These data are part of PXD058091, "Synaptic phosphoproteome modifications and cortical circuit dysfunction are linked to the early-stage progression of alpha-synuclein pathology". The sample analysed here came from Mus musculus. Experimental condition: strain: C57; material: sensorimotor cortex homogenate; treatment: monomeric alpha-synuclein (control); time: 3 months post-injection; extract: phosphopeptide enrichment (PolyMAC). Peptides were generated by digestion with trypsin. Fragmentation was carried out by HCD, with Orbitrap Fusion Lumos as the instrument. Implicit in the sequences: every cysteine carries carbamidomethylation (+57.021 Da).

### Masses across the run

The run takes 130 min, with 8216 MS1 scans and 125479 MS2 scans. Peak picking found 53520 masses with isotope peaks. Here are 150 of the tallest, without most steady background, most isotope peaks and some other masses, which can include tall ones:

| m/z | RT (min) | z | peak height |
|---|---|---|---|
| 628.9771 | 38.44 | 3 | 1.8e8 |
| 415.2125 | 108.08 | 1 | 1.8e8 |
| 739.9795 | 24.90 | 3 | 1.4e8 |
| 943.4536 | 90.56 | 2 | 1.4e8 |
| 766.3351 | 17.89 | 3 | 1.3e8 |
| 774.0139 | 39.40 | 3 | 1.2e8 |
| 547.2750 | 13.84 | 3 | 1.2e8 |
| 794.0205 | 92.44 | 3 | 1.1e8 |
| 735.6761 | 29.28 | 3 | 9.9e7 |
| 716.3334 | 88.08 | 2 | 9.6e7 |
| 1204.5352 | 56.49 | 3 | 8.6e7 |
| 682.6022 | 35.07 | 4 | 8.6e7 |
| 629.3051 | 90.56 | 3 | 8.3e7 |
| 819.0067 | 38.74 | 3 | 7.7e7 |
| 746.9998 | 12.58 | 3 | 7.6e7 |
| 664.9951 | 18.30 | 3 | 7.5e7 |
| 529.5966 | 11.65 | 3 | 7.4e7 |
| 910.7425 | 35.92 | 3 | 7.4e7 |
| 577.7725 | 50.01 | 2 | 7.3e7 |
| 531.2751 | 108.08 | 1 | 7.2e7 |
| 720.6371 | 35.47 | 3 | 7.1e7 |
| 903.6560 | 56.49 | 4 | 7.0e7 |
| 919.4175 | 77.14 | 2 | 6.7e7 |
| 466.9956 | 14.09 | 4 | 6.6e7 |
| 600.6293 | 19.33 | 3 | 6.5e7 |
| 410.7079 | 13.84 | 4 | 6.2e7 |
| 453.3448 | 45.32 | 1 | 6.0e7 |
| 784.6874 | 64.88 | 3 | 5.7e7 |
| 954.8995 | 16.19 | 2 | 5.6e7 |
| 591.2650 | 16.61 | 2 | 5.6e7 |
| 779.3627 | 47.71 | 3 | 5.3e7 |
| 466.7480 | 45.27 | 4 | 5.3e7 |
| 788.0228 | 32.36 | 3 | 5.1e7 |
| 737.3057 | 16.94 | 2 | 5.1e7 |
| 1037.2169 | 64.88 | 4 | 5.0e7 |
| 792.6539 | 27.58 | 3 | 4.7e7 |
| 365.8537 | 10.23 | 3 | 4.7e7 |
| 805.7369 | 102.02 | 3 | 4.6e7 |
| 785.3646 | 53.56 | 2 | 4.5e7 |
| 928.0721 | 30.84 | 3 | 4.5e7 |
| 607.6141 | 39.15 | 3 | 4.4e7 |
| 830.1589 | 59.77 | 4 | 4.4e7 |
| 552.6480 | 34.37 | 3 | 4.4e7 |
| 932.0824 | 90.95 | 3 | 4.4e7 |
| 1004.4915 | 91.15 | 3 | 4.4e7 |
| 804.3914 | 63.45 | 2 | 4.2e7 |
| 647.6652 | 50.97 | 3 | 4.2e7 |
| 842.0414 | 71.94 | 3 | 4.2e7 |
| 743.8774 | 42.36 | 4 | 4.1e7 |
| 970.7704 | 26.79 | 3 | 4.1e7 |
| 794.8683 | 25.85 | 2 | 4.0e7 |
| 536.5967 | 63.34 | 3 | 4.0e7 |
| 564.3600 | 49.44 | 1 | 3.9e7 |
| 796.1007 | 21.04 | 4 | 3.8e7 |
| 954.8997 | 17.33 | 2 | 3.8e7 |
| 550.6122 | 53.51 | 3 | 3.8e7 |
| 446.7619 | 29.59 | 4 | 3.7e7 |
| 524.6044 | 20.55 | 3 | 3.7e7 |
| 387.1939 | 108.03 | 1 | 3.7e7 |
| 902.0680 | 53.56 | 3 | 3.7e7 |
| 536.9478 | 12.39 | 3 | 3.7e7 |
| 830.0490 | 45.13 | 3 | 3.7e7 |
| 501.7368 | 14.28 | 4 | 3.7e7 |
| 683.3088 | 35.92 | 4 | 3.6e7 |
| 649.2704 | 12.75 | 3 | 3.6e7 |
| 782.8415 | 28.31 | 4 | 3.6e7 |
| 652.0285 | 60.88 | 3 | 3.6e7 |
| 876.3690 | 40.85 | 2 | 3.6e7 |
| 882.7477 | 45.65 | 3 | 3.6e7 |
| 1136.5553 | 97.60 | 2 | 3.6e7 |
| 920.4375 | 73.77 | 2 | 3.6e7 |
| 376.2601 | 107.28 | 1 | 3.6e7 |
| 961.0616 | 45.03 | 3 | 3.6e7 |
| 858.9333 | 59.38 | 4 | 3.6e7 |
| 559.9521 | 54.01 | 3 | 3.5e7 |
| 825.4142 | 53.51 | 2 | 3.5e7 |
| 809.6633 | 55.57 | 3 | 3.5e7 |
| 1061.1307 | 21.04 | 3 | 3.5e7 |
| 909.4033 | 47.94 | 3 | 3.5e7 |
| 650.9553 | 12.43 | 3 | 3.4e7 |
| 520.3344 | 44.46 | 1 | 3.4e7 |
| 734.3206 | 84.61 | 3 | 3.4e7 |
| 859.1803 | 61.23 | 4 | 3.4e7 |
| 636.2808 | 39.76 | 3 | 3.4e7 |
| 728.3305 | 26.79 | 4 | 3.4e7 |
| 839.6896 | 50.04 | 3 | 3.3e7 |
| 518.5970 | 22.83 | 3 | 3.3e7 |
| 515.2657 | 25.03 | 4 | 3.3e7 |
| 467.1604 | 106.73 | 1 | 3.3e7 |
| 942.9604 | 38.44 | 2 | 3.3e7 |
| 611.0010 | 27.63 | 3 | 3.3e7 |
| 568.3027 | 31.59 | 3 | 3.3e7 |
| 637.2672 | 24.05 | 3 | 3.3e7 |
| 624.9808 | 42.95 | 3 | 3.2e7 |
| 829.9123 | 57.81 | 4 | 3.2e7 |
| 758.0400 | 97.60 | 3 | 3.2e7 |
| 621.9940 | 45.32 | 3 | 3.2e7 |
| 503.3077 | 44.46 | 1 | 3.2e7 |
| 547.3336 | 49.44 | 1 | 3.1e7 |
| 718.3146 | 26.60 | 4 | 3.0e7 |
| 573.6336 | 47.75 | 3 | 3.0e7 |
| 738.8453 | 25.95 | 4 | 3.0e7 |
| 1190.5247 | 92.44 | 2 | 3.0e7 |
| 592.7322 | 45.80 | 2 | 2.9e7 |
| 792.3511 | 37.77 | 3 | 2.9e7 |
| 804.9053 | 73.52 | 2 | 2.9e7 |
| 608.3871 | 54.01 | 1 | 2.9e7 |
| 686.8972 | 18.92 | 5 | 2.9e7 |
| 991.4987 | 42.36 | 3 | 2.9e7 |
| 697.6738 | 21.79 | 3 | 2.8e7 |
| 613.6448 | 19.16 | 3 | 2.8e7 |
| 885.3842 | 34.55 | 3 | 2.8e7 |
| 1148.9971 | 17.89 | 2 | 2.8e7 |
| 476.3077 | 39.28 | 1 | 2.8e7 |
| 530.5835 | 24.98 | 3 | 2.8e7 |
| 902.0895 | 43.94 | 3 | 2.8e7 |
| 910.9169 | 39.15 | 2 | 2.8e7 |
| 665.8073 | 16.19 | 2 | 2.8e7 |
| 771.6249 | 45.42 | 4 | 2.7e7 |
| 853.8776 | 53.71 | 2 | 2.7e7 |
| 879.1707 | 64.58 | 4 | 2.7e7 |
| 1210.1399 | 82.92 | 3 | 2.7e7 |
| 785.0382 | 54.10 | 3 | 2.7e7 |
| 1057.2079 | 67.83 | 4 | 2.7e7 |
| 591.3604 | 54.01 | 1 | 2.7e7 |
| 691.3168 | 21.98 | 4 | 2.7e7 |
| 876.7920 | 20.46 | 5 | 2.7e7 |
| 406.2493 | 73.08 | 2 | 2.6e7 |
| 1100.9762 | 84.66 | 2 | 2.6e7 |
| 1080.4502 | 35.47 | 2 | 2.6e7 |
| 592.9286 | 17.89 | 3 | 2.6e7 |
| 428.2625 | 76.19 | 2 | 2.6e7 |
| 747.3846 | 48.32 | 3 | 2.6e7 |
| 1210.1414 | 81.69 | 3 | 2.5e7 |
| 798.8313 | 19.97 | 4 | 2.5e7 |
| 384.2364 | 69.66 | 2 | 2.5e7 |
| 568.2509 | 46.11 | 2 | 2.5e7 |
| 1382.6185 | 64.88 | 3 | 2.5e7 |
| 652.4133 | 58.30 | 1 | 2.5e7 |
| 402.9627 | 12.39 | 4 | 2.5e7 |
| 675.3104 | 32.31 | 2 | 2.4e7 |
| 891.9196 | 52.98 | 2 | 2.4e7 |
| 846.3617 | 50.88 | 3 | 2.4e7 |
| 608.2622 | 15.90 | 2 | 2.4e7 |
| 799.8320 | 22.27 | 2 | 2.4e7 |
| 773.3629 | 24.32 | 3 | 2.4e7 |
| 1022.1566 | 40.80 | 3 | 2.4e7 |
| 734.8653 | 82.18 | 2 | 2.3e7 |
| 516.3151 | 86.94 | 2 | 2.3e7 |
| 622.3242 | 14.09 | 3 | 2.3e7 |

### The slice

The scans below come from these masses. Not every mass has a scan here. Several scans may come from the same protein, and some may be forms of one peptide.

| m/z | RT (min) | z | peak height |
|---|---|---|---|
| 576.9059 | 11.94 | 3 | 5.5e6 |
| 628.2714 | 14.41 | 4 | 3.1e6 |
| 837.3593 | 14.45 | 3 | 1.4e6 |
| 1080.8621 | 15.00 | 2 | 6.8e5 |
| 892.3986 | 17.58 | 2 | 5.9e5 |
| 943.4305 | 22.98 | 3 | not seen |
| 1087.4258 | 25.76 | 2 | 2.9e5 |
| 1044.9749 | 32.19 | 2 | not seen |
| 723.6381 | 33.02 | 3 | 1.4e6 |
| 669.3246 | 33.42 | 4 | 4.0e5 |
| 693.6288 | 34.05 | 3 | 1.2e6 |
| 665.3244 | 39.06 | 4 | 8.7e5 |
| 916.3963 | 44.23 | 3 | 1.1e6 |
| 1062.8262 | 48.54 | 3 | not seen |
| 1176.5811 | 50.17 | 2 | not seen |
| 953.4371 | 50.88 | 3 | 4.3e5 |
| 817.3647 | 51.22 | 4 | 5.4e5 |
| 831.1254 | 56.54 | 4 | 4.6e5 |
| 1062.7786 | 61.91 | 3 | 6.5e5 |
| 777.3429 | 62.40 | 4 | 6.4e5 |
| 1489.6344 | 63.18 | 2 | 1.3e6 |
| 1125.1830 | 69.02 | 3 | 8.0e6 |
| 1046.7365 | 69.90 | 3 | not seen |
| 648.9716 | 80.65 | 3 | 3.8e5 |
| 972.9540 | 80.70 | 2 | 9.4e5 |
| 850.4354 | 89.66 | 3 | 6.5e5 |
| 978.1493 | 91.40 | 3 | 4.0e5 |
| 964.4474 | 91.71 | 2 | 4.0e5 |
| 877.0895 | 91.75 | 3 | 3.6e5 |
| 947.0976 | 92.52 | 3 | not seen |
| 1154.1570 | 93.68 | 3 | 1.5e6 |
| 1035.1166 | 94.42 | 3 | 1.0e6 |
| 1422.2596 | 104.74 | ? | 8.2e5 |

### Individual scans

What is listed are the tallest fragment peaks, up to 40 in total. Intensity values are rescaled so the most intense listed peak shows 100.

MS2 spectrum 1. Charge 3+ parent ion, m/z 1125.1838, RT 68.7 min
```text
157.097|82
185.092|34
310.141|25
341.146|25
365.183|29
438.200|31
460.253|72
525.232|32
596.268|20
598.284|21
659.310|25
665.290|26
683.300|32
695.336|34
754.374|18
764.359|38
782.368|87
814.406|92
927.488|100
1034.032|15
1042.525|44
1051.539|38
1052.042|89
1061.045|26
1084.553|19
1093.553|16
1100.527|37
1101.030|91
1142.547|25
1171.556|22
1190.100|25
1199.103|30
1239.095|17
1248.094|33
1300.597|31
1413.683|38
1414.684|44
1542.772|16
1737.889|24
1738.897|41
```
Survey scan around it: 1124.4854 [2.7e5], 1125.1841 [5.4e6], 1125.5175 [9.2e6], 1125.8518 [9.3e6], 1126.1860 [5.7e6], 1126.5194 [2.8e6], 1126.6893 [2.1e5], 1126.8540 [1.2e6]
Putative peptide: SPPDQSAVPNT(ph)PPST(ph)PVKLEEDLPQEPTSR [60%]; or SPPDQSAVPNT(ph)PPS(ph)TPVKLEEDLPQEPTSR [25%]
These differ only in where the modification sits.
Protein: Alpha-adducin (Add1, Q9QYC0)
Fragment annotation (first sequence):
y4: 460.253
y7: 814.406
y8: 927.488
y9: 1042.525
y10: 1171.556
y11: 1300.597
y12: 1413.683
y15: 1737.889
y19++: 1100.527
b2: 185.092
b5: 525.232
b7: 683.300
b8: 782.368
y19-H3PO4++: 1051.539
b7-H2O: 665.290
b8-H2O: 764.359
a2: 157.097
a8: 754.374
int(PPD): 310.141
int(PDQ): 341.146
int(PPDQ): 438.200
int(PPDQSA): 596.268
int(PDQSAV): 598.284
y19-H3PO4++ isotope: 1052.042
y19++ isotope: 1101.030
y12 isotope: 1414.684
y15 isotope: 1738.897

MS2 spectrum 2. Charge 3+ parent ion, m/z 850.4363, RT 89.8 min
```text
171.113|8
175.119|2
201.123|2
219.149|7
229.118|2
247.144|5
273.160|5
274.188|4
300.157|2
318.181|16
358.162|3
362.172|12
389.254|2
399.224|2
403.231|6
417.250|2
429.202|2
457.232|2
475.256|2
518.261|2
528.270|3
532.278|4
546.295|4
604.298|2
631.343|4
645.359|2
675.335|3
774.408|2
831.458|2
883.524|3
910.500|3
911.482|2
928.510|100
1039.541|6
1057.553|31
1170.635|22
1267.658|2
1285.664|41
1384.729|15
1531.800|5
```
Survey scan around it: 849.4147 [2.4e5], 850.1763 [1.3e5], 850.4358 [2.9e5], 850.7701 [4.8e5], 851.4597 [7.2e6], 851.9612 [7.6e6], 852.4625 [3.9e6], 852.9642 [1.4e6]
Putative peptide: AVSEVSINRSLDS(ph)LDPAGLLTSPK [15%]; or AVSEVS(ph)INRSLDSLDPAGLLTSPK [10%]; or AVS(ph)EVSINRSLDSLDPAGLLTSPK [10%]; or AVSEVSINRSLDSLDPAGLLTS(ph)PK [10%]
These differ only in where the modification sits.
Protein: Disks large-associated protein 1 (Dlgap1, Q9D415), if the peptide is right
Fragment annotation (first sequence):
y9: 883.524
b2: 171.113

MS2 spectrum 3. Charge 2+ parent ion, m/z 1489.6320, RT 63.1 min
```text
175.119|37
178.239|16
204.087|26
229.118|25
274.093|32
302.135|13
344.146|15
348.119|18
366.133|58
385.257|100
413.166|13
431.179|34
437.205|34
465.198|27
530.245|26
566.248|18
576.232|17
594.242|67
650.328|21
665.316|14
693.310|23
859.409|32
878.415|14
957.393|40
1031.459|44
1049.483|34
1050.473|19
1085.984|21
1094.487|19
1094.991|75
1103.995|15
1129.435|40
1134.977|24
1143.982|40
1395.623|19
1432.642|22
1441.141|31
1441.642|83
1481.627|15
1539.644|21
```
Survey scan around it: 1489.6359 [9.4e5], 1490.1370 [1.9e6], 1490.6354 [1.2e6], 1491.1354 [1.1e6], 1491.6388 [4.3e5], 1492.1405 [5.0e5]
Putative peptide: YSDVEVPASVTGHSFASDGDSGTCS(ph)PLR [80%]; or YSDVEVPASVTGHSFASDGDSGT(ph)CSPLR [5%]
These differ only in where the modification sits.
Protein: Alpha-adducin (Add1, Q9QYC0)
Fragment annotation (first sequence):
y1: 175.119
y3: 385.257
y8: 957.393
y10: 1129.435
b3: 366.133
b4: 465.198
b5: 594.242
b6: 693.310
y8-H3PO4: 859.409
y10-H3PO4: 1031.459
y22-H3PO4++: 1094.487
y22-NH3++: 1134.977
b3-H2O: 348.119
b5-H2O: 576.232
a4: 437.205
a5: 566.248
a6: 665.316
int(VE): 229.118
int(SDV): 302.135
int(DVE): 344.146
int(SDVE): 431.179

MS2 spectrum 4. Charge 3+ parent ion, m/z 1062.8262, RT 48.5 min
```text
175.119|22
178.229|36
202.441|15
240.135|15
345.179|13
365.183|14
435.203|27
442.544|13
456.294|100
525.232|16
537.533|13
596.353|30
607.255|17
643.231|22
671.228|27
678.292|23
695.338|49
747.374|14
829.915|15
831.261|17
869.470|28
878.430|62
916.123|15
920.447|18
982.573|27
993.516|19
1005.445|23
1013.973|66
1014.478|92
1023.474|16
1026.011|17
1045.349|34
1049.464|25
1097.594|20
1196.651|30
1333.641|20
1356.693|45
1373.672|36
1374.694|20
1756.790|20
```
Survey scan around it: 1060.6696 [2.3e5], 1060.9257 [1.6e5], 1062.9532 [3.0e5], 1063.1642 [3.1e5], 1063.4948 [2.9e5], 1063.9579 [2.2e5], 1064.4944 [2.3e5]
Putative peptide: EKSPPDQSAVPNT(ph)PPSTPVKLEEAGDGCAK [40%]; or EKSPPDQS(ph)AVPNTPPSTPVKLEEAGDGCAK [40%]; or EKS(ph)PPDQSAVPNTPPSTPVKLEEAGDGCAK [10%]
These differ only in where the modification sits.
Protein: a variant or close relative of Alpha-adducin (Add1, Q9QYC0)
Fragment annotation (first sequence):
y4: 435.203
y6: 607.255
y7: 678.292
y10: 1049.464
y10++: 525.232
y13: 1373.672
y16++: 829.915
y17++: 878.430
b3: 345.179
b2-H2O: 240.135
b13-H3PO4: 1333.641

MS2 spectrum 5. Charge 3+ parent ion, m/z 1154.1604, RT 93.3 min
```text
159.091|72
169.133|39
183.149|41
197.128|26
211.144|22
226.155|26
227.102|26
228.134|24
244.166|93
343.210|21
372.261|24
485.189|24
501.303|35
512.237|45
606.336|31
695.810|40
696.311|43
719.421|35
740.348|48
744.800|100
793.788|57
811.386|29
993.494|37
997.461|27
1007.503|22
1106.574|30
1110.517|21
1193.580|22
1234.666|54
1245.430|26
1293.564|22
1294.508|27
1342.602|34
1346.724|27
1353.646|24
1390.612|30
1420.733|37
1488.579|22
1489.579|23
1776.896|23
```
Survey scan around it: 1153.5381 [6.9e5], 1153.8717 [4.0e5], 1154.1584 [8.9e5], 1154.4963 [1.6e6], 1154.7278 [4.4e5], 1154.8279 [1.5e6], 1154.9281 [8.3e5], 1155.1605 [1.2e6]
Putative peptide: KVPVPEGLDLDAWINEPPS(ph)DS(ph)ES(ph)EDEKPK [55%]
Protein: AP-3 complex subunit delta-1 (Ap3d1, O54774), if the peptide is right
Fragment annotation:
y2: 244.166
y3: 372.261
y4: 501.303
b12: 1234.666
b13: 1420.733
b16: 1776.896
y2-H2O: 226.155
y13-H3PO4++: 793.788
b2-NH3: 211.144
int(PEGLD): 512.237
Imm-W: 159.091

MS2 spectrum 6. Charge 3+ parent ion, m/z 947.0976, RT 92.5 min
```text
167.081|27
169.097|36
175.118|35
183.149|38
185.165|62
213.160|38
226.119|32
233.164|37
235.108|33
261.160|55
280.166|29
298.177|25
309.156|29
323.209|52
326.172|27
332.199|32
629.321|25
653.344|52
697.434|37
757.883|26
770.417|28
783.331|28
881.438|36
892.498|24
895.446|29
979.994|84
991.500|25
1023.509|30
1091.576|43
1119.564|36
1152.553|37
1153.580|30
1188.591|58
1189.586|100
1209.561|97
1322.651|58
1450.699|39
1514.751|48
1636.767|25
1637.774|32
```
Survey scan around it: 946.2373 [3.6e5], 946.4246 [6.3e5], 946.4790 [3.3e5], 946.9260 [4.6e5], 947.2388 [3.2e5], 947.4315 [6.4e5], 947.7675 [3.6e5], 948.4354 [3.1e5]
Putative peptide: GTPAGEGSGS(ph)PPKWQIGEQEFEALMR [40%]; or GT(ph)PAGEGSGSPPKWQIGEQEFEALMR [40%]; or GTPAGEGS(ph)GSPPKWQIGEQEFEALMR [10%]
These differ only in where the modification sits.
Protein: Alpha-adducin (Add1, Q9QYC0)
Fragment annotation (first sequence):
y1: 175.118
y7: 895.446
y8: 1023.509
y9: 1152.553
y10: 1209.561
y11: 1322.651
y12: 1450.699
y13: 1636.767
y16++: 979.994
b4-H2O: 309.156
b10-H3PO4: 783.331
int(PAG): 226.119
int(PPK): 323.209
y13 isotope: 1637.774

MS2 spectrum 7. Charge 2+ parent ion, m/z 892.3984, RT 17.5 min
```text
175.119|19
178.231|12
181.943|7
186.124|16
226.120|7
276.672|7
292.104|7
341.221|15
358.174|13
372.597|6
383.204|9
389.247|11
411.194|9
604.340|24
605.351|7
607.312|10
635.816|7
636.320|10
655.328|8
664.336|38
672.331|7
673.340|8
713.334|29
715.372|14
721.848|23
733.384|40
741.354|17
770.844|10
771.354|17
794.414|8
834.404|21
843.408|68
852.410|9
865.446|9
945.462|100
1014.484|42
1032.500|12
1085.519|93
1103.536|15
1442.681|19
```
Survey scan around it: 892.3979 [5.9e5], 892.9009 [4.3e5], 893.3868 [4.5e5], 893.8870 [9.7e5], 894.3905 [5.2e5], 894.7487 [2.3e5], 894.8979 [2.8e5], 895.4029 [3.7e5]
Putative peptide: GSVNGGKAS(ph)PDESQTLR at M+1 [55%]; or GS(ph)VN(deam)GGKASPDESQTLR [35%]
Protein: Disks large-associated protein 1 (Dlgap1, Q9D415)
Fragment annotation (first sequence):
y1: 175.119
y3: 389.247
y5: 604.340
y6: 733.384
y8: 945.462
b4: 358.174
y6-H2O: 715.372
y9-H3PO4: 1014.484
y10-H3PO4: 1085.519
y11-H3PO4++: 607.312
y12-H3PO4++: 635.816
y13-H3PO4++: 664.336
b3-H2O: 226.120
int(GK): 186.124
y12-H3PO4++ isotope: 636.320

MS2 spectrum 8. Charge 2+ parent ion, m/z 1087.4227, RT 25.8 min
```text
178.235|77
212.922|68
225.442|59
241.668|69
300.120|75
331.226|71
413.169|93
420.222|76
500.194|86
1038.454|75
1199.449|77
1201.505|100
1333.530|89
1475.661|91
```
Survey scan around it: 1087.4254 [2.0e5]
Putative peptide: SPDEATAADQES(ph)EDDLSASR [60%]
Protein: FERM, ARHGEF and pleckstrin domain-containing protein 1 (Farp1, F8VPU2), if the peptide is right
Fragment annotation:
y4: 420.222
b3: 300.120
b5: 500.194
y12-H3PO4: 1333.530
prec-H3PO4++: 1038.454
int(PDEA): 413.169

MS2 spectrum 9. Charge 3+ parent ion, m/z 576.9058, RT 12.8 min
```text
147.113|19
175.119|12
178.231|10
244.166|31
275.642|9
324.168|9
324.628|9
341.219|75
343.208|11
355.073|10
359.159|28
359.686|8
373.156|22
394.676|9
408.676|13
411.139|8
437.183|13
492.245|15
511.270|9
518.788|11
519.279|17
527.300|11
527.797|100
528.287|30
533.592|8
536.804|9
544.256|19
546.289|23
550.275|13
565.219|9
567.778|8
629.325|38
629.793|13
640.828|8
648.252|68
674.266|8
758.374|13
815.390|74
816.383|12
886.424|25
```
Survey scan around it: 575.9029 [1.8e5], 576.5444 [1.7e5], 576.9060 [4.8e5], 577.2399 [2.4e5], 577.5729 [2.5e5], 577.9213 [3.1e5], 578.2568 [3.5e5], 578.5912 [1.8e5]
Putative peptide: SRS(ph)PGT(ph)PAGEGSGSPPK [60%]; or S(ph)RSPGT(ph)PAGEGSGSPPK [35%]; or S(ph)RS(ph)PGTPAGEGSGSPPK [5%]
These differ only in where the modification sits.
Protein: Alpha-adducin (Add1, Q9QYC0)
Fragment annotation (first sequence):
y1: 147.113
y2: 244.166
y3: 341.219
y7: 629.325
y8: 758.374
y9: 815.390
y10: 886.424
y11++: 492.245
b3: 411.139
b5: 565.219
b6-H3PO4: 648.252
b6-H3PO4++: 324.628
b7-H3PO4++: 373.156
b8-H3PO4++: 408.676
b9-H3PO4++: 437.183

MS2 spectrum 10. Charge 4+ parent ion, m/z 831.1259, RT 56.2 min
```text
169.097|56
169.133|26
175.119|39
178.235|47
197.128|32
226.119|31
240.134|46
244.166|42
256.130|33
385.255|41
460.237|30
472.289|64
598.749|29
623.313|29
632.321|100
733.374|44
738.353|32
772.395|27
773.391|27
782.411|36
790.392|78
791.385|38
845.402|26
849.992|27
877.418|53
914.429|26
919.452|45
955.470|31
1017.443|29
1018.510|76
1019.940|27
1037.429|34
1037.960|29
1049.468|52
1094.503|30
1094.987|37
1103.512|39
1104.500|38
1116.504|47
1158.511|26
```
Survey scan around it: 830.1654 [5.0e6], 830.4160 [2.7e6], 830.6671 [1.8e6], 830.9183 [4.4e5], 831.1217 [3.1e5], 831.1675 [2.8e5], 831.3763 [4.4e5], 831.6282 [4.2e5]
Putative peptide: SKKYS(ph)DVEVPASVTGHSFASDGDSGTCSPLR [55%]; or S(ph)KKYSDVEVPASVTGHSFASDGDSGTCSPLR [35%]
These differ only in where the modification sits.
Protein: Alpha-adducin (Add1, Q9QYC0)
Fragment annotation (first sequence):
y1: 175.119
y3: 385.255
y4: 472.289
y5: 632.321
y6: 733.374
y7: 790.392
y8: 877.418
y10: 1049.468
y22++: 1103.512
b8: 1017.443
b9: 1116.504
y22-H2O++: 1094.503
y22-NH3++: 1094.987
b8-H3PO4: 919.452
b8-H3PO4++: 460.237
b9-H3PO4: 1018.510
int(PA): 169.097
int(VP-CO): 169.133
int(VP): 197.128
int(PAS): 256.130

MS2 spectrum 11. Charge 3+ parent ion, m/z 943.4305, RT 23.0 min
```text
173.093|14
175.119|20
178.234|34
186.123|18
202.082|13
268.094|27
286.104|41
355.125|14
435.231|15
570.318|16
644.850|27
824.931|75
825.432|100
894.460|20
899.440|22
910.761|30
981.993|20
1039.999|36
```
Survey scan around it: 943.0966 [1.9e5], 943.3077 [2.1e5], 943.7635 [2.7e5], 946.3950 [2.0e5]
Putative peptide: unknown

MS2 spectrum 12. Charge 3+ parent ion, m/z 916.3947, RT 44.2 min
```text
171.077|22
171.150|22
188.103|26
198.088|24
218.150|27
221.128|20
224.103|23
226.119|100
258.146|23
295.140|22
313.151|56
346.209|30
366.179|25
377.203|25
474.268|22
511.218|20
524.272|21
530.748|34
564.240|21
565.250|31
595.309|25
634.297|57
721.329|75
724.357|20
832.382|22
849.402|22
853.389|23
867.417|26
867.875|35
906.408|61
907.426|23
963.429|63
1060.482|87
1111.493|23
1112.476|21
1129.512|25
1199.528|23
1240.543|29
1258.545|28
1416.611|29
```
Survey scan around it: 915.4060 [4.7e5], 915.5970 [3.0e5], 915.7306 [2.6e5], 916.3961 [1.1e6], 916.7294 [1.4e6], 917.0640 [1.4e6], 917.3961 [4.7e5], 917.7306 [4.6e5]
Putative peptide: QSPQSASLTFGEGTES(ph)PGGQSCQQAK [85%]
Protein: FERM, ARHGEF and pleckstrin domain-containing protein 1 (Farp1, F8VPU2)
Fragment annotation:
y2: 218.150
y3: 346.209
y4: 474.268
y5: 634.297
y6: 721.329
y8: 906.408
y9: 963.429
y10: 1060.482
y10++: 530.748
b3: 313.151
y11-H3PO4: 1129.512
y12-H3PO4: 1258.545
y14-H3PO4: 1416.611
b2-H2O: 198.088
b3-H2O: 295.140
b5-NH3: 511.218
a2: 188.103
int(PQ): 226.119

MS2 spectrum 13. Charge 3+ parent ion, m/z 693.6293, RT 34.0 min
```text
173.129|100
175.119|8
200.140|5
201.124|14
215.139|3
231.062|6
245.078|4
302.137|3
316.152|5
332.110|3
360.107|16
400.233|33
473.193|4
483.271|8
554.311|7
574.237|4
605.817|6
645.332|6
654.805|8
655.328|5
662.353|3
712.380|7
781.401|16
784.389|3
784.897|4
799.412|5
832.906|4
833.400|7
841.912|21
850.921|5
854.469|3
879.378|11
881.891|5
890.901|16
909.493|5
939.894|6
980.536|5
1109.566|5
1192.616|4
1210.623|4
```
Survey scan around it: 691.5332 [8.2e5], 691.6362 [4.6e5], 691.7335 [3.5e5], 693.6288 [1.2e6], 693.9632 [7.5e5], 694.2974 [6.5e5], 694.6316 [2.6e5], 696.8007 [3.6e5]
Putative peptide: SIDDEIT(ph)EAKSGTAT(ph)PQR [60%]; or SIDDEITEAKS(ph)GTAT(ph)PQR [35%]
These differ only in where the modification sits.
Protein: 5'-AMP-activated protein kinase catalytic subunit alpha-1 (Prkaa1, Q5EG47)
Fragment annotation (first sequence):
y1: 175.119
y3: 400.233
y16++: 939.894
b2: 201.124
b3: 316.152
y4-H3PO4: 483.271
y5-H3PO4: 554.311
y7-H3PO4: 712.380
y8-H3PO4: 799.412
y8-H2O: 879.378
y12-H3PO4++: 654.805
y16-H3PO4++: 890.901
a2: 173.129
int(AK): 200.140
int(DD): 231.062
int(DE): 245.078
int(DDE): 360.107
int(IDDE): 473.193

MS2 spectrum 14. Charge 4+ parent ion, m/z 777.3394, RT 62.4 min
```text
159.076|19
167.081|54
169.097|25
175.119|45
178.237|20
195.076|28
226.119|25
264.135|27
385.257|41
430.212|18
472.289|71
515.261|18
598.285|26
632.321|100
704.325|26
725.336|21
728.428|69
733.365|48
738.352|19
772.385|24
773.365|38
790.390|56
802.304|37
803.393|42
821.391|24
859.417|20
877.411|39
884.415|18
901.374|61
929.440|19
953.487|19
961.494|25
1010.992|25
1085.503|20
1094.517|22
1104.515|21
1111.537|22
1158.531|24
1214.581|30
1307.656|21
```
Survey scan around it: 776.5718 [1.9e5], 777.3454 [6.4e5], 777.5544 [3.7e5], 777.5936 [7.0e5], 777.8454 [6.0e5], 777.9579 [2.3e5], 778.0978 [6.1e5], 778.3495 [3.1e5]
Putative peptide: KYS(ph)DVEVPASVTGHSFASDGDSGTCSPLR [90%]
Protein: Alpha-adducin (Add1, Q9QYC0)
Fragment annotation:
y1: 175.119
y3: 385.257
y4: 472.289
y5: 632.321
y6: 733.365
y7: 790.390
b6: 802.304
b7: 901.374
y7-H2O: 772.385
y7-NH3: 773.365
y8-H2O: 859.417
y8-H2O++: 430.212
b6-H3PO4: 704.325
b7-H3PO4: 803.393
int(AS): 159.076
int(PA): 169.097

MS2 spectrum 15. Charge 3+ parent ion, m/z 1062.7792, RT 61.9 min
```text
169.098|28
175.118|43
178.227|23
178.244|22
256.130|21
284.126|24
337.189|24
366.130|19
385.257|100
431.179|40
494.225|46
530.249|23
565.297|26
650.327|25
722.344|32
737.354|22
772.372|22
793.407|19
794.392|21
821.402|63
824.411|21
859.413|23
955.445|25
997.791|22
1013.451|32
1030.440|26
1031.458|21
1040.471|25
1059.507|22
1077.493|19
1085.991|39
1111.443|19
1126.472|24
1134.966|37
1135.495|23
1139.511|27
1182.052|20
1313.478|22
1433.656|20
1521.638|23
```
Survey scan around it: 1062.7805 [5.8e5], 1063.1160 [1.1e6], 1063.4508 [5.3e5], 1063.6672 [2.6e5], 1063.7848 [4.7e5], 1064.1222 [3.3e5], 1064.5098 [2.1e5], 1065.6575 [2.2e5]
Putative peptide: KYSDVEVPASVTGHSFAS(ph)DGDSGTCS(ph)PLR [70%]; or KYSDVEVPASVTGHSFAS(ph)DGDSGT(ph)CSPLR [5%]; or KYSDVEVPASVTGHS(ph)FASDGDSGTCS(ph)PLR [5%]
These differ only in where the modification sits.
Protein: Alpha-adducin (Add1, Q9QYC0)
Fragment annotation (first sequence):
y1: 175.118
y3: 385.257
b4: 494.225
b6: 722.344
b7: 821.402
y7-H3PO4: 772.372
y8-H3PO4: 859.413
y10-H3PO4: 1031.458
y12-H3PO4: 1313.478
b10-NH3: 1059.507
b10-NH3++: 530.249
a7: 793.407
int(PAS): 256.130
int(YSD): 366.130
int(SDVE): 431.179

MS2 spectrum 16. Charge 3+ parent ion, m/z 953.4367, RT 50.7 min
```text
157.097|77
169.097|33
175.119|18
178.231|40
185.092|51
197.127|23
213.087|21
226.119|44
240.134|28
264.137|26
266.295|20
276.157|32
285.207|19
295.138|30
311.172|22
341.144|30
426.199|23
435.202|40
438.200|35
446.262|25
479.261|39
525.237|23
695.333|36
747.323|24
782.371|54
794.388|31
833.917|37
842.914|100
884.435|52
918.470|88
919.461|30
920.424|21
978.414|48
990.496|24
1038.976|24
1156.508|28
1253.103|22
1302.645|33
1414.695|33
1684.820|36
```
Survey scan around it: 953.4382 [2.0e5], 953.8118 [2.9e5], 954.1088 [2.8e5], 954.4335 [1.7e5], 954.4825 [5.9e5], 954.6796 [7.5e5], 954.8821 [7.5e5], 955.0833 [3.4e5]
Putative peptide: SPPDQSAVPNT(ph)PPSTPVKLEEGDGCAK [90%]
Protein: a variant or close relative of Alpha-adducin (Add1, Q9QYC0)
Fragment annotation:
y4: 435.202
y9: 978.414
y12: 1302.645
y15++: 794.388
y16: 1684.820
y16++: 842.914
y19++: 1038.976
b2: 185.092
b5: 525.237
b8: 782.371
y16-H2O++: 833.917
y17-H3PO4++: 884.435
b3-H2O: 264.137
a2: 157.097
int(VP): 197.127
int(PD): 213.087
int(VPN): 311.172
int(PDQ): 341.144
int(PPDQ): 438.200

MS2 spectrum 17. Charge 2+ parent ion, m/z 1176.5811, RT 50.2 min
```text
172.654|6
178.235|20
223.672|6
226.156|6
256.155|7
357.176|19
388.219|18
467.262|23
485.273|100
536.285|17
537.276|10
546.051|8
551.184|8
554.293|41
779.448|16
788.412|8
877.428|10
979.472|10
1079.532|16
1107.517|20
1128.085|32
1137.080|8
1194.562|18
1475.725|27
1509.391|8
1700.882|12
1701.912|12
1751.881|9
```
Putative peptide: ACTLELGPHQSPALPKS(ph)PPGSK [90%]
Protein: FERM, ARHGEF and pleckstrin domain-containing protein 1 (Farp1, F8VPU2)
Fragment annotation:
y4: 388.219
y5: 485.273
y8: 877.428
b9: 979.472
b10: 1107.517
b11: 1194.562
b14: 1475.725
b16: 1700.882
y5-H2O: 467.262
y6-H3PO4: 554.293
y8-H3PO4: 779.448
a10: 1079.532
int(PK): 226.156

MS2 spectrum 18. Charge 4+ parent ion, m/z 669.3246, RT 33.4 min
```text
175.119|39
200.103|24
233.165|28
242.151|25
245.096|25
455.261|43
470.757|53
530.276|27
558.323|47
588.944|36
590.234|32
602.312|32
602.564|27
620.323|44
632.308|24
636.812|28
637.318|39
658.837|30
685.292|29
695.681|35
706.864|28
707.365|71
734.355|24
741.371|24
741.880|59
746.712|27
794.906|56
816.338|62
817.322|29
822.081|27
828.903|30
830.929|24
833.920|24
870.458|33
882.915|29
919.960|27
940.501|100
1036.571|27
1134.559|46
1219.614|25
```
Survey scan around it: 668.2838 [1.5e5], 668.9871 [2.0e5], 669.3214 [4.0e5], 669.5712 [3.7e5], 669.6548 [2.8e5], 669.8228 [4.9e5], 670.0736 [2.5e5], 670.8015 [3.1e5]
Putative peptide: M(ox)PMVDPEAQAPTKQPPKSS(ph)PNTVK [70%]; or M(ox)PMVDPEAQAPTKQPPKS(ph)SPNTVK [20%]
These differ only in where the modification sits.
Protein: Muscarinic acetylcholine receptor M1 (Chrm1, P12657)
Fragment annotation (first sequence):
y5: 558.323
y10: 1134.559
y14++: 794.906
y14+++: 530.276
y17+++: 620.323
y19+++: 695.681
b2: 245.096
b5: 590.234
b7: 816.338
y10-H3PO4: 1036.571
int(PTKQ): 455.261

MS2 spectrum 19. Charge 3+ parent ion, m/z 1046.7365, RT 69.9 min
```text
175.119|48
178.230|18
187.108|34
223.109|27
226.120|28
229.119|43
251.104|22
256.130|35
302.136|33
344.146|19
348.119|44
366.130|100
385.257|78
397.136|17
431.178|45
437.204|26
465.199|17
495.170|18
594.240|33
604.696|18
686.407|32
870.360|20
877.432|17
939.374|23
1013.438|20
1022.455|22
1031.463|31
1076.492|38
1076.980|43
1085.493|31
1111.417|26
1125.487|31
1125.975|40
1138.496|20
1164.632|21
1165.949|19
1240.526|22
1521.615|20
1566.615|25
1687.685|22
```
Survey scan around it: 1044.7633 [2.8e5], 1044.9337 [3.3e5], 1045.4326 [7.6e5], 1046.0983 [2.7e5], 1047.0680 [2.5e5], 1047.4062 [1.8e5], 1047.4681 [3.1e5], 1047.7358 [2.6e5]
Putative peptide: YSDVEVPASVTGHSFAS(ph)DGDS(ph)GTCS(ph)PLR [50%]; or YSDVEVPASVTGHS(ph)FASDGDS(ph)GTCS(ph)PLR [5%]; or YSDVEVPASVTGHSFAS(ph)DGDS(ph)GT(ph)CSPLR [5%]
These differ only in where the modification sits.
Protein: Alpha-adducin (Add1, Q9QYC0), if the peptide is right
Fragment annotation (first sequence):
y1: 175.119
y3: 385.257
y7: 870.360
b2: 251.104
b3: 366.130
b4: 465.199
b5: 594.240
y8-H3PO4: 939.374
y10-H3PO4: 1111.417
b3-H2O: 348.119
a2: 223.109
a4: 437.204
int(PAS): 256.130
int(SDV): 302.136
int(DVE): 344.146
int(SDVE): 431.178

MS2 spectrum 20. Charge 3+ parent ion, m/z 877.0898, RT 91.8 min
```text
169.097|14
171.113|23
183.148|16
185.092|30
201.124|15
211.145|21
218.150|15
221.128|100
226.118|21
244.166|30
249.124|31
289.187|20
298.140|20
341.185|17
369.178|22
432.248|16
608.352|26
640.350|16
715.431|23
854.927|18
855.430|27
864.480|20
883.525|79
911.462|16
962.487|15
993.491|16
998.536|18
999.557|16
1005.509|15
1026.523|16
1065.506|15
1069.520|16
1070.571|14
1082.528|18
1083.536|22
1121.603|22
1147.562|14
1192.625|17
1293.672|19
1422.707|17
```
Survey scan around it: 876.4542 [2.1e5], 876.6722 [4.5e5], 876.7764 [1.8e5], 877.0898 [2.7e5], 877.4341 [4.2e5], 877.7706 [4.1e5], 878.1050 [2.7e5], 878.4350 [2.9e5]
Putative peptide: AVS(ph)EVSINRSLDS(ph)LDPAGLLTSPK [20%]; or AVS(ph)EVS(ph)INRSLDSLDPAGLLTSPK [15%]; or AVSEVS(ph)INRSLDS(ph)LDPAGLLTSPK [15%]; or AVS(ph)EVSINRS(ph)LDSLDPAGLLTSPK [15%]
These differ only in where the modification sits.
Protein: Disks large-associated protein 1 (Dlgap1, Q9D415), if the peptide is right
Fragment annotation (first sequence):
y2: 244.166
y4: 432.248
y7: 715.431
y9: 883.525
y10: 998.536
b2: 171.113
b4-H3PO4: 369.178
int(PAG): 226.118

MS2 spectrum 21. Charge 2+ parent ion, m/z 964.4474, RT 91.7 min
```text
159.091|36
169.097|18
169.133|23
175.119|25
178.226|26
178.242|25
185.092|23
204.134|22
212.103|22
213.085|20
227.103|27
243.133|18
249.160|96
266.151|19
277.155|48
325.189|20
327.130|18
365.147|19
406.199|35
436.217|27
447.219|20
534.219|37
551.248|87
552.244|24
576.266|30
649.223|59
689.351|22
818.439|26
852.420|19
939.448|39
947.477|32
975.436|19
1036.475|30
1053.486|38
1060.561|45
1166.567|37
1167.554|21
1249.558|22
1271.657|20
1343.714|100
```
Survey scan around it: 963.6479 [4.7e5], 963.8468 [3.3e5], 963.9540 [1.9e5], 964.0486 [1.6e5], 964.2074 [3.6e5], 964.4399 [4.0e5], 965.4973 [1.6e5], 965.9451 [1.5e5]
Putative peptide: (pyro)-QLT(ph)QDLLNSYIENEGK [90%]
Protein: Heat shock 70 kDa protein 4L (Hspa4l, P48722)
Fragment annotation:
y2: 204.134
y4: 447.219
y5: 576.266
y6: 689.351
y7: 852.420
y8: 939.448
y9: 1053.486
y10: 1166.567
b5: 649.223
y9-NH3: 1036.475
b4-H3PO4: 436.217
b5-H3PO4: 551.248
int(NSY): 365.147
int(YIE): 406.199

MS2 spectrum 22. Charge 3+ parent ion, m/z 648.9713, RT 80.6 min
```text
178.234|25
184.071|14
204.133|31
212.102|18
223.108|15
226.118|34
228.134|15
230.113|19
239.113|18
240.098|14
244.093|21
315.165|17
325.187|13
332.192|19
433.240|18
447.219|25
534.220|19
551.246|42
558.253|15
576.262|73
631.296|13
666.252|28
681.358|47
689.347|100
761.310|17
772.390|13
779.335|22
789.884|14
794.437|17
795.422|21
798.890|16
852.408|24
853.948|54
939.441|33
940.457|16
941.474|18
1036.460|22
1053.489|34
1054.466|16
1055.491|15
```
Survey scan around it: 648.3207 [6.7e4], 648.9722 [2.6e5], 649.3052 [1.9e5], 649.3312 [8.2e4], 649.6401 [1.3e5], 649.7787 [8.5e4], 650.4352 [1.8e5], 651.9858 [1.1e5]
Against scan 21, the neutral mass is about 17.01 Da heavier. The peaks in common include that scan's y2, y4, y5, y6, y7, y8 and y9.
Putative peptide: QLT(ph)QDLLNSYIENEGK [99%]
Protein: Heat shock 70 kDa protein 4L (Hspa4l, P48722)
Fragment annotation:
y2: 204.133
y4: 447.219
y5: 576.262
y6: 689.347
y7: 852.408
y8: 939.441
y9: 1053.489
b5: 666.252
b6: 779.335
y3-H2O: 315.165
y5-H2O: 558.253
y9-NH3: 1036.460
b3-H3PO4: 325.187
b6-H3PO4: 681.358
b7-H3PO4: 794.437
int(LN): 228.134
int(QD): 244.093

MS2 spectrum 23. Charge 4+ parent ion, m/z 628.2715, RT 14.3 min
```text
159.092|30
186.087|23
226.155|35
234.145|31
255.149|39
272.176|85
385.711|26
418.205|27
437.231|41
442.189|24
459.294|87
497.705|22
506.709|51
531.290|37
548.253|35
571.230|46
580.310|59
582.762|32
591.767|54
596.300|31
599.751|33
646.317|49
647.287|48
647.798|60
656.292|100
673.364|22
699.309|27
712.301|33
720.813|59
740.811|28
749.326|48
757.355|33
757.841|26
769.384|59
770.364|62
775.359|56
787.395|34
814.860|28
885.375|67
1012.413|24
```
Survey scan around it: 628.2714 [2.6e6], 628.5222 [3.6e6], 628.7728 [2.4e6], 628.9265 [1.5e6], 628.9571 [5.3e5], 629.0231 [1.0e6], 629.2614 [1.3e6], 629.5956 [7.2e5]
Putative peptide: WLHSGRGDDASEEGQN(deam)GSS(ph)PKSK [85%]
Protein: Alpha-adducin (Add1, Q9QYC0)
Fragment annotation:
y2: 234.145
y4: 459.294
y8: 885.375
b3: 437.231
b10++: 548.253
b11++: 591.767
b12++: 656.292
b13++: 720.813
b14++: 749.326
y8-H3PO4: 787.395
b11-H2O++: 582.762
b12-H2O++: 647.287
b13-NH3++: 712.301
b14-NH3++: 740.811
a2: 272.176
int(GQ): 186.087
int(PK): 226.155
Imm-W: 159.092

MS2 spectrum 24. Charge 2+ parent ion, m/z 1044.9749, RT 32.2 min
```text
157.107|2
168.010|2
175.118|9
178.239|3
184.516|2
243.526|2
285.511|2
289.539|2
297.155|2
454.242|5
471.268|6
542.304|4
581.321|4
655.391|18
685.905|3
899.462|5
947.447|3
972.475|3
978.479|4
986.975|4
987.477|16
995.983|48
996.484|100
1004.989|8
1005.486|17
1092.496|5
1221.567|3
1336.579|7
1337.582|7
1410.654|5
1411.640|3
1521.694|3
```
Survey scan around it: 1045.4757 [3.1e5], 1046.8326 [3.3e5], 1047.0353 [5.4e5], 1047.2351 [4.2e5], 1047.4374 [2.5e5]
Putative peptide: RHSSLPTES(ph)DEDIAPAQR [50%]; or RHSSLPT(ph)ESDEDIAPAQR [30%]; or RHSS(ph)LPTESDEDIAPAQR [5%]; or RHS(ph)SLPTESDEDIAPAQR [5%]
These differ only in where the modification sits.
Protein: AP-3 complex subunit delta-1 (Ap3d1, O54774)
Fragment annotation (first sequence):
y1: 175.118
y4: 471.268
y5: 542.304
y6: 655.391
y8: 899.462
b5: 581.321
y1-H2O: 157.107
y4-NH3: 454.242
y9-H2O: 996.484
y13-H3PO4: 1410.654
b10-H3PO4: 1092.496
b11-H3PO4: 1221.567
b12-H3PO4: 1336.579
prec-H3PO4++: 995.983
int(PAQ): 297.155
b12-H3PO4 isotope: 1337.582

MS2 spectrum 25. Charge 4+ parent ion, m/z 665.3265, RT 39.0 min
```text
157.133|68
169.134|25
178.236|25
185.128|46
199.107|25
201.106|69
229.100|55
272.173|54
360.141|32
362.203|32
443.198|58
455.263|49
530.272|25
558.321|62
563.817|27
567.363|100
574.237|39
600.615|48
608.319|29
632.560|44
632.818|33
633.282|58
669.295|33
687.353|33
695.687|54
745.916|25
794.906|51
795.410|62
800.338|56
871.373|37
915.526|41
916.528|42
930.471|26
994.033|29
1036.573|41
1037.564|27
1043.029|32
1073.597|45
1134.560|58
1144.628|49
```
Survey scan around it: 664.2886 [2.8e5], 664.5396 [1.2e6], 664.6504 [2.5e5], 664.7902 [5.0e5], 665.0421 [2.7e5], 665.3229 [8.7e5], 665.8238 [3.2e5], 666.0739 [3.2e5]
Putative peptide: MPMVDPEAQAPTKQPPKSS(ph)PNTVK [70%]; or MPMVDPEAQAPTKQPPKS(ph)SPNTVK [15%]
These differ only in where the modification sits.
Protein: Muscarinic acetylcholine receptor M1 (Chrm1, P12657)
Fragment annotation (first sequence):
y5: 558.321
y10: 1134.560
y14++: 794.906
y14+++: 530.272
y19++: 1043.029
y19+++: 695.687
y23++++: 632.560
b2: 229.100
b3: 360.141
b5: 574.237
b7: 800.338
b8: 871.373
y10-H3PO4: 1036.573
y12-NH3++: 687.353
y14-H3PO4++: 745.916
y19-H3PO4++: 994.033
a2: 201.106
int(PT): 199.107
int(PMVD): 443.198
int(PTKQ): 455.263
int(PMVDPE): 669.295
y14++ isotope: 795.410
Probably mixed in: AIAGTGANVIVTGGK [z=2] - b2 185.128, y4 362.203, y10 915.526, y12 1073.597, y13 1144.628

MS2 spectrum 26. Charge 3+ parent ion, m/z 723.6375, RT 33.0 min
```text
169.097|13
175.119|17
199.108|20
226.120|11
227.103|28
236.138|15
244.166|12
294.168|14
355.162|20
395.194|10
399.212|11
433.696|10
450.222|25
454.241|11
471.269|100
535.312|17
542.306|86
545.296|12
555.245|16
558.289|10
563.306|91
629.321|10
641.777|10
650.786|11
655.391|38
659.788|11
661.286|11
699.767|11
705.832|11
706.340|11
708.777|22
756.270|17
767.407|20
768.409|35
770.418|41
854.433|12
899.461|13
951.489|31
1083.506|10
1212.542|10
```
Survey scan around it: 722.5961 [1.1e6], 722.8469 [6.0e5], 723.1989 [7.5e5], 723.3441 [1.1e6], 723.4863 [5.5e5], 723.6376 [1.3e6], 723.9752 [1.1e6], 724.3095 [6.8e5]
Putative peptide: RHS(ph)SLPTES(ph)DEDIAPAQR [50%]; or RHSS(ph)LPTES(ph)DEDIAPAQR [40%]
These differ only in where the modification sits.
Protein: AP-3 complex subunit delta-1 (Ap3d1, O54774)
Fragment annotation (first sequence):
y1: 175.119
y4: 471.269
y4++: 236.138
y5: 542.306
y6: 655.391
y7: 770.418
y8: 899.461
b2: 294.168
b5: 661.286
y4-NH3: 454.241
y10-H3PO4: 1083.506
y11-H3PO4: 1212.542
y13-H3PO4++: 705.832
b4-H3PO4: 450.222
b5-H3PO4: 563.306
b12-H3PO4++: 708.777
int(AP): 169.097
int(PT): 199.108
y13-H3PO4++ isotope: 706.340

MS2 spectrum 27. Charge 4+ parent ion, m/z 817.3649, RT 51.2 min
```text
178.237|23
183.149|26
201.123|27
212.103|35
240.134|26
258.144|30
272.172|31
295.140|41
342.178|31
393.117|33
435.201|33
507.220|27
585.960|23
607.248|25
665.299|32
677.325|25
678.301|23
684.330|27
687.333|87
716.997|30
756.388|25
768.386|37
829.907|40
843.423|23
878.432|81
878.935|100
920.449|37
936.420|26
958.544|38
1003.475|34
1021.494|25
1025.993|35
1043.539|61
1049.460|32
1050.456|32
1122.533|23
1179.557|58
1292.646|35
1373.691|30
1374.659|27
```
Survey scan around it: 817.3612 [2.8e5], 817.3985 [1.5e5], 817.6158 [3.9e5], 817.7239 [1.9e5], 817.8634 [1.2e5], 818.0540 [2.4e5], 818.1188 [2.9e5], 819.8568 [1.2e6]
Putative peptide: EKS(ph)PPDQSAVPNT(ph)PPSTPVKLEEAGDGCAK [50%]; or EKSPPDQS(ph)AVPNT(ph)PPSTPVKLEEAGDGCAK [35%]
These differ only in where the modification sits.
Protein: a variant or close relative of Alpha-adducin (Add1, Q9QYC0)
Fragment annotation (first sequence):
y4: 435.201
y6: 607.248
y7: 678.301
y10: 1049.460
y13: 1373.691
y13++: 687.333
y16++: 829.907
y17++: 878.432
y17+++: 585.960
b2: 258.144
y2-NH3: 201.123
b2-H2O: 240.134
b10-H3PO4: 1021.494
int(PNT(ph)): 393.117
y17++ isotope: 878.935
y10 isotope: 1050.456

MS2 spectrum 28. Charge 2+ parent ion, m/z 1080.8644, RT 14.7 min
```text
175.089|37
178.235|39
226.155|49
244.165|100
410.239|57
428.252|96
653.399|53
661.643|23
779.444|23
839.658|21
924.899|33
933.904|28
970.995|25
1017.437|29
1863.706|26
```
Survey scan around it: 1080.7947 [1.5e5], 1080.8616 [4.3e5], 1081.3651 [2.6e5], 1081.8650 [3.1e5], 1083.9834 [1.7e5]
Putative peptide: AMGDEDS(ph)GDS(ph)DTS(ph)PKPSPK [30%]; or AMGDEDSGDS(ph)DT(ph)S(ph)PKPSPK [15%]; or AMGDEDS(ph)GDSDT(ph)S(ph)PKPSPK [10%]
These differ only in where the modification sits.
Protein: Disks large-associated protein 1 (Dlgap1, Q9D415), if the peptide is right
Fragment annotation (first sequence):
y2: 244.165
y4: 428.252
y6: 653.399
y2-H2O: 226.155
y4-H2O: 410.239
a2: 175.089

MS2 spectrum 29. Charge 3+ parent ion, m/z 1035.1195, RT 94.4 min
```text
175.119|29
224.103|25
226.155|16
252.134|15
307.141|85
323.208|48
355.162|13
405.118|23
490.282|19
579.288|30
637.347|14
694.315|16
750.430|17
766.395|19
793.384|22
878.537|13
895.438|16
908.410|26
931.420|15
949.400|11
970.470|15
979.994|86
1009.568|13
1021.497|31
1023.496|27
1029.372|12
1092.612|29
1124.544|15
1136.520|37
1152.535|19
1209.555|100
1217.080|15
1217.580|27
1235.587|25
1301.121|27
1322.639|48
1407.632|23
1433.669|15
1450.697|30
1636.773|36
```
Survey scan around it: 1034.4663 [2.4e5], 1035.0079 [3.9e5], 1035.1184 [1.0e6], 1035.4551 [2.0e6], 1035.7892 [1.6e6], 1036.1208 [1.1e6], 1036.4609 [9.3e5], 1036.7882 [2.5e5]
Putative peptide: S(ph)PGT(ph)PAGEGSGSPPKWQIGEQEFEALMR [95%]
Protein: Alpha-adducin (Add1, Q9QYC0)
Fragment annotation:
y1: 175.119
y4: 490.282
y6: 766.395
y7: 895.438
y8: 1023.496
y9: 1152.535
y10: 1209.555
y11: 1322.639
y12: 1450.697
y13: 1636.773
y16++: 979.994
y22++: 1217.080
y24++: 1301.121
y12-NH3: 1433.669
b3-H3PO4: 224.103
b4-H3PO4: 405.118
int(PK): 226.155
int(PPK): 323.208
int(PAGE): 355.162
int(PPKWQ): 637.347
int(PPKWQI): 750.430
y22++ isotope: 1217.580

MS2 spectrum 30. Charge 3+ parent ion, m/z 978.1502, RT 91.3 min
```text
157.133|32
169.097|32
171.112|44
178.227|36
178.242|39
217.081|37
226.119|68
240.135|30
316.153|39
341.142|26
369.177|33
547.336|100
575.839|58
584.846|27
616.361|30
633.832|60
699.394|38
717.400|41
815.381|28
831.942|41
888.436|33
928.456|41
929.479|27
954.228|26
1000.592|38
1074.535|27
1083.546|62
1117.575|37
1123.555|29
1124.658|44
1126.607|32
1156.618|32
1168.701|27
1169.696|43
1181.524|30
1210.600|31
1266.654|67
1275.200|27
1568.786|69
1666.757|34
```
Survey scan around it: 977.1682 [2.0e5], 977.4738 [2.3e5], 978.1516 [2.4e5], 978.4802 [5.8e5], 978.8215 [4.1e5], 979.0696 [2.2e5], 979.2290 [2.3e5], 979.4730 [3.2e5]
Putative peptide: AVSEVSINRSLDS(ph)LDPAGLLTS(ph)PKFR [40%]; or AVS(ph)EVSINRSLDSLDPAGLLTS(ph)PKFR [25%]; or AVSEVS(ph)INRSLDSLDPAGLLTS(ph)PKFR [15%]; or AVSEVSINRS(ph)LDSLDPAGLLTS(ph)PKFR [5%]
These differ only in where the modification sits.
Protein: Disks large-associated protein 1 (Dlgap1, Q9D415)
Fragment annotation (first sequence):
y4: 547.336
y6: 815.381
y7: 928.456
y11: 1266.654
y11++: 633.832
b2: 171.112
b11: 1156.618
b15: 1666.757
y5-H3PO4: 616.361
y6-H3PO4: 717.400
y9-H3PO4: 1000.592
y11-H3PO4: 1168.701
y11-H3PO4++: 584.846
b3-H2O: 240.135
b4-H2O: 369.177
b15-H3PO4: 1568.786
int(PA): 169.097
int(SE): 217.081
int(PAG): 226.119
int(DPAG): 341.142

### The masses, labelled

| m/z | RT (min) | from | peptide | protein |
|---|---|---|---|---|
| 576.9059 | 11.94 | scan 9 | SRS(ph)PGT(ph)PAGEGSGSPPK (site uncertain) | Add1 |
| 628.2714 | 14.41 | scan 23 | WLHSGRGDDASEEGQN(deam)GSS(ph)PKSK | Add1 |
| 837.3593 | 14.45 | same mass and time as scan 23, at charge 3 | WLHSGRGDDASEEGQN(deam)GSS(ph)PKSK | Add1 |
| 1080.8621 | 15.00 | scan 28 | AMGDEDS(ph)GDS(ph)DTS(ph)PKPSPK (only a guess) | Dlgap1, if the peptide is right |
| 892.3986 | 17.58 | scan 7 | GSVNGGKAS(ph)PDESQTLR at M+1 (modification uncertain) | Dlgap1 |
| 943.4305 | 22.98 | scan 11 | unknown | - |
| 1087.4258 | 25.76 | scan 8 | SPDEATAADQES(ph)EDDLSASR (uncertain) | Farp1, if the peptide is right |
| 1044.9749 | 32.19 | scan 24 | RHSSLPTES(ph)DEDIAPAQR (site uncertain) | Ap3d1 |
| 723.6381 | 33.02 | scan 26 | RHS(ph)SLPTES(ph)DEDIAPAQR (site uncertain) | Ap3d1 |
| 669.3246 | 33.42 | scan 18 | M(ox)PMVDPEAQAPTKQPPKSS(ph)PNTVK (site uncertain) | Chrm1 |
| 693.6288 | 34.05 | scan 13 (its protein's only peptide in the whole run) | SIDDEIT(ph)EAKSGTAT(ph)PQR (site uncertain) | Prkaa1 (rests on one peptide) |
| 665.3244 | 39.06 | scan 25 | MPMVDPEAQAPTKQPPKSS(ph)PNTVK (site uncertain) | Chrm1 |
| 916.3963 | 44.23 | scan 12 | QSPQSASLTFGEGTES(ph)PGGQSCQQAK | Farp1 |
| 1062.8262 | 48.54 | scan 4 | EKSPPDQSAVPNT(ph)PPSTPVKLEEAGDGCAK (site uncertain) | a variant or close relative of Add1 |
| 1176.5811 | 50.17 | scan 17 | ACTLELGPHQSPALPKS(ph)PPGSK | Farp1 |
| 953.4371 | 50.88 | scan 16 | SPPDQSAVPNT(ph)PPSTPVKLEEGDGCAK | a variant or close relative of Add1 |
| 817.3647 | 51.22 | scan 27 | EKS(ph)PPDQSAVPNT(ph)PPSTPVKLEEAGDGCAK (site uncertain) | a variant or close relative of Add1 |
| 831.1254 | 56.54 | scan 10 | SKKYS(ph)DVEVPASVTGHSFASDGDSGTCSPLR (site uncertain) | Add1 |
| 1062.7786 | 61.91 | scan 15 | KYSDVEVPASVTGHSFAS(ph)DGDSGTCS(ph)PLR (site uncertain) | Add1 |
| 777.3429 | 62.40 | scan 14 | KYS(ph)DVEVPASVTGHSFASDGDSGTCSPLR | Add1 |
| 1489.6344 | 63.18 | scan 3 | YSDVEVPASVTGHSFASDGDSGTCS(ph)PLR (site uncertain) | Add1 |
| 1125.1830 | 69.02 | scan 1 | SPPDQSAVPNT(ph)PPST(ph)PVKLEEDLPQEPTSR (site uncertain) | Add1 |
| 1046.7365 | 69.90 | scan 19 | YSDVEVPASVTGHSFAS(ph)DGDS(ph)GTCS(ph)PLR (uncertain) | Add1, if the peptide is right |
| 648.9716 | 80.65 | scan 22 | QLT(ph)QDLLNSYIENEGK | Hspa4l |
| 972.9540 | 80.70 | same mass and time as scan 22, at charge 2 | QLT(ph)QDLLNSYIENEGK | Hspa4l |
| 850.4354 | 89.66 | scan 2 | AVSEVSINRSLDS(ph)LDPAGLLTSPK (only a guess) | Dlgap1, if the peptide is right |
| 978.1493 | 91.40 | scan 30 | AVSEVSINRSLDS(ph)LDPAGLLTS(ph)PKFR (site uncertain) | Dlgap1 |
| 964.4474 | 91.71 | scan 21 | (pyro)-QLT(ph)QDLLNSYIENEGK | Hspa4l |
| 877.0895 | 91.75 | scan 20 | AVS(ph)EVSINRSLDS(ph)LDPAGLLTSPK (only a guess) | Dlgap1, if the peptide is right |
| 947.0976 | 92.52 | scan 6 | GTPAGEGSGS(ph)PPKWQIGEQEFEALMR (site uncertain) | Add1 |
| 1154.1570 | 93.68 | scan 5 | KVPVPEGLDLDAWINEPPS(ph)DS(ph)ES(ph)EDEKPK (uncertain) | Ap3d1, if the peptide is right |
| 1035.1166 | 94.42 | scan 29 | S(ph)PGT(ph)PAGEGSGSPPKWQIGEQEFEALMR | Add1 |
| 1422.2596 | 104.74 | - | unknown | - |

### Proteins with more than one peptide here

- Scans 1, 3, 4, 6, 9, 10, 14, 15, 16, 23, 27 and 29: 10 peptides of Alpha-adducin (Add1, Q9QYC0) or of its close relatives. Scan 19 may belong here too.
- Scans 7 and 30: 2 peptides of Disks large-associated protein 1 (Dlgap1, Q9D415). These scans cover residues 161-177 and 416-441 of its 992 residues. Scans 2, 20 and 28 may belong here too.
- Scans 12 and 17: 2 peptides of FERM, ARHGEF and pleckstrin domain-containing protein 1 (Farp1, F8VPU2). These scans cover residues 388-413 and 417-438 of its 1048 residues. Scan 8 may belong here too.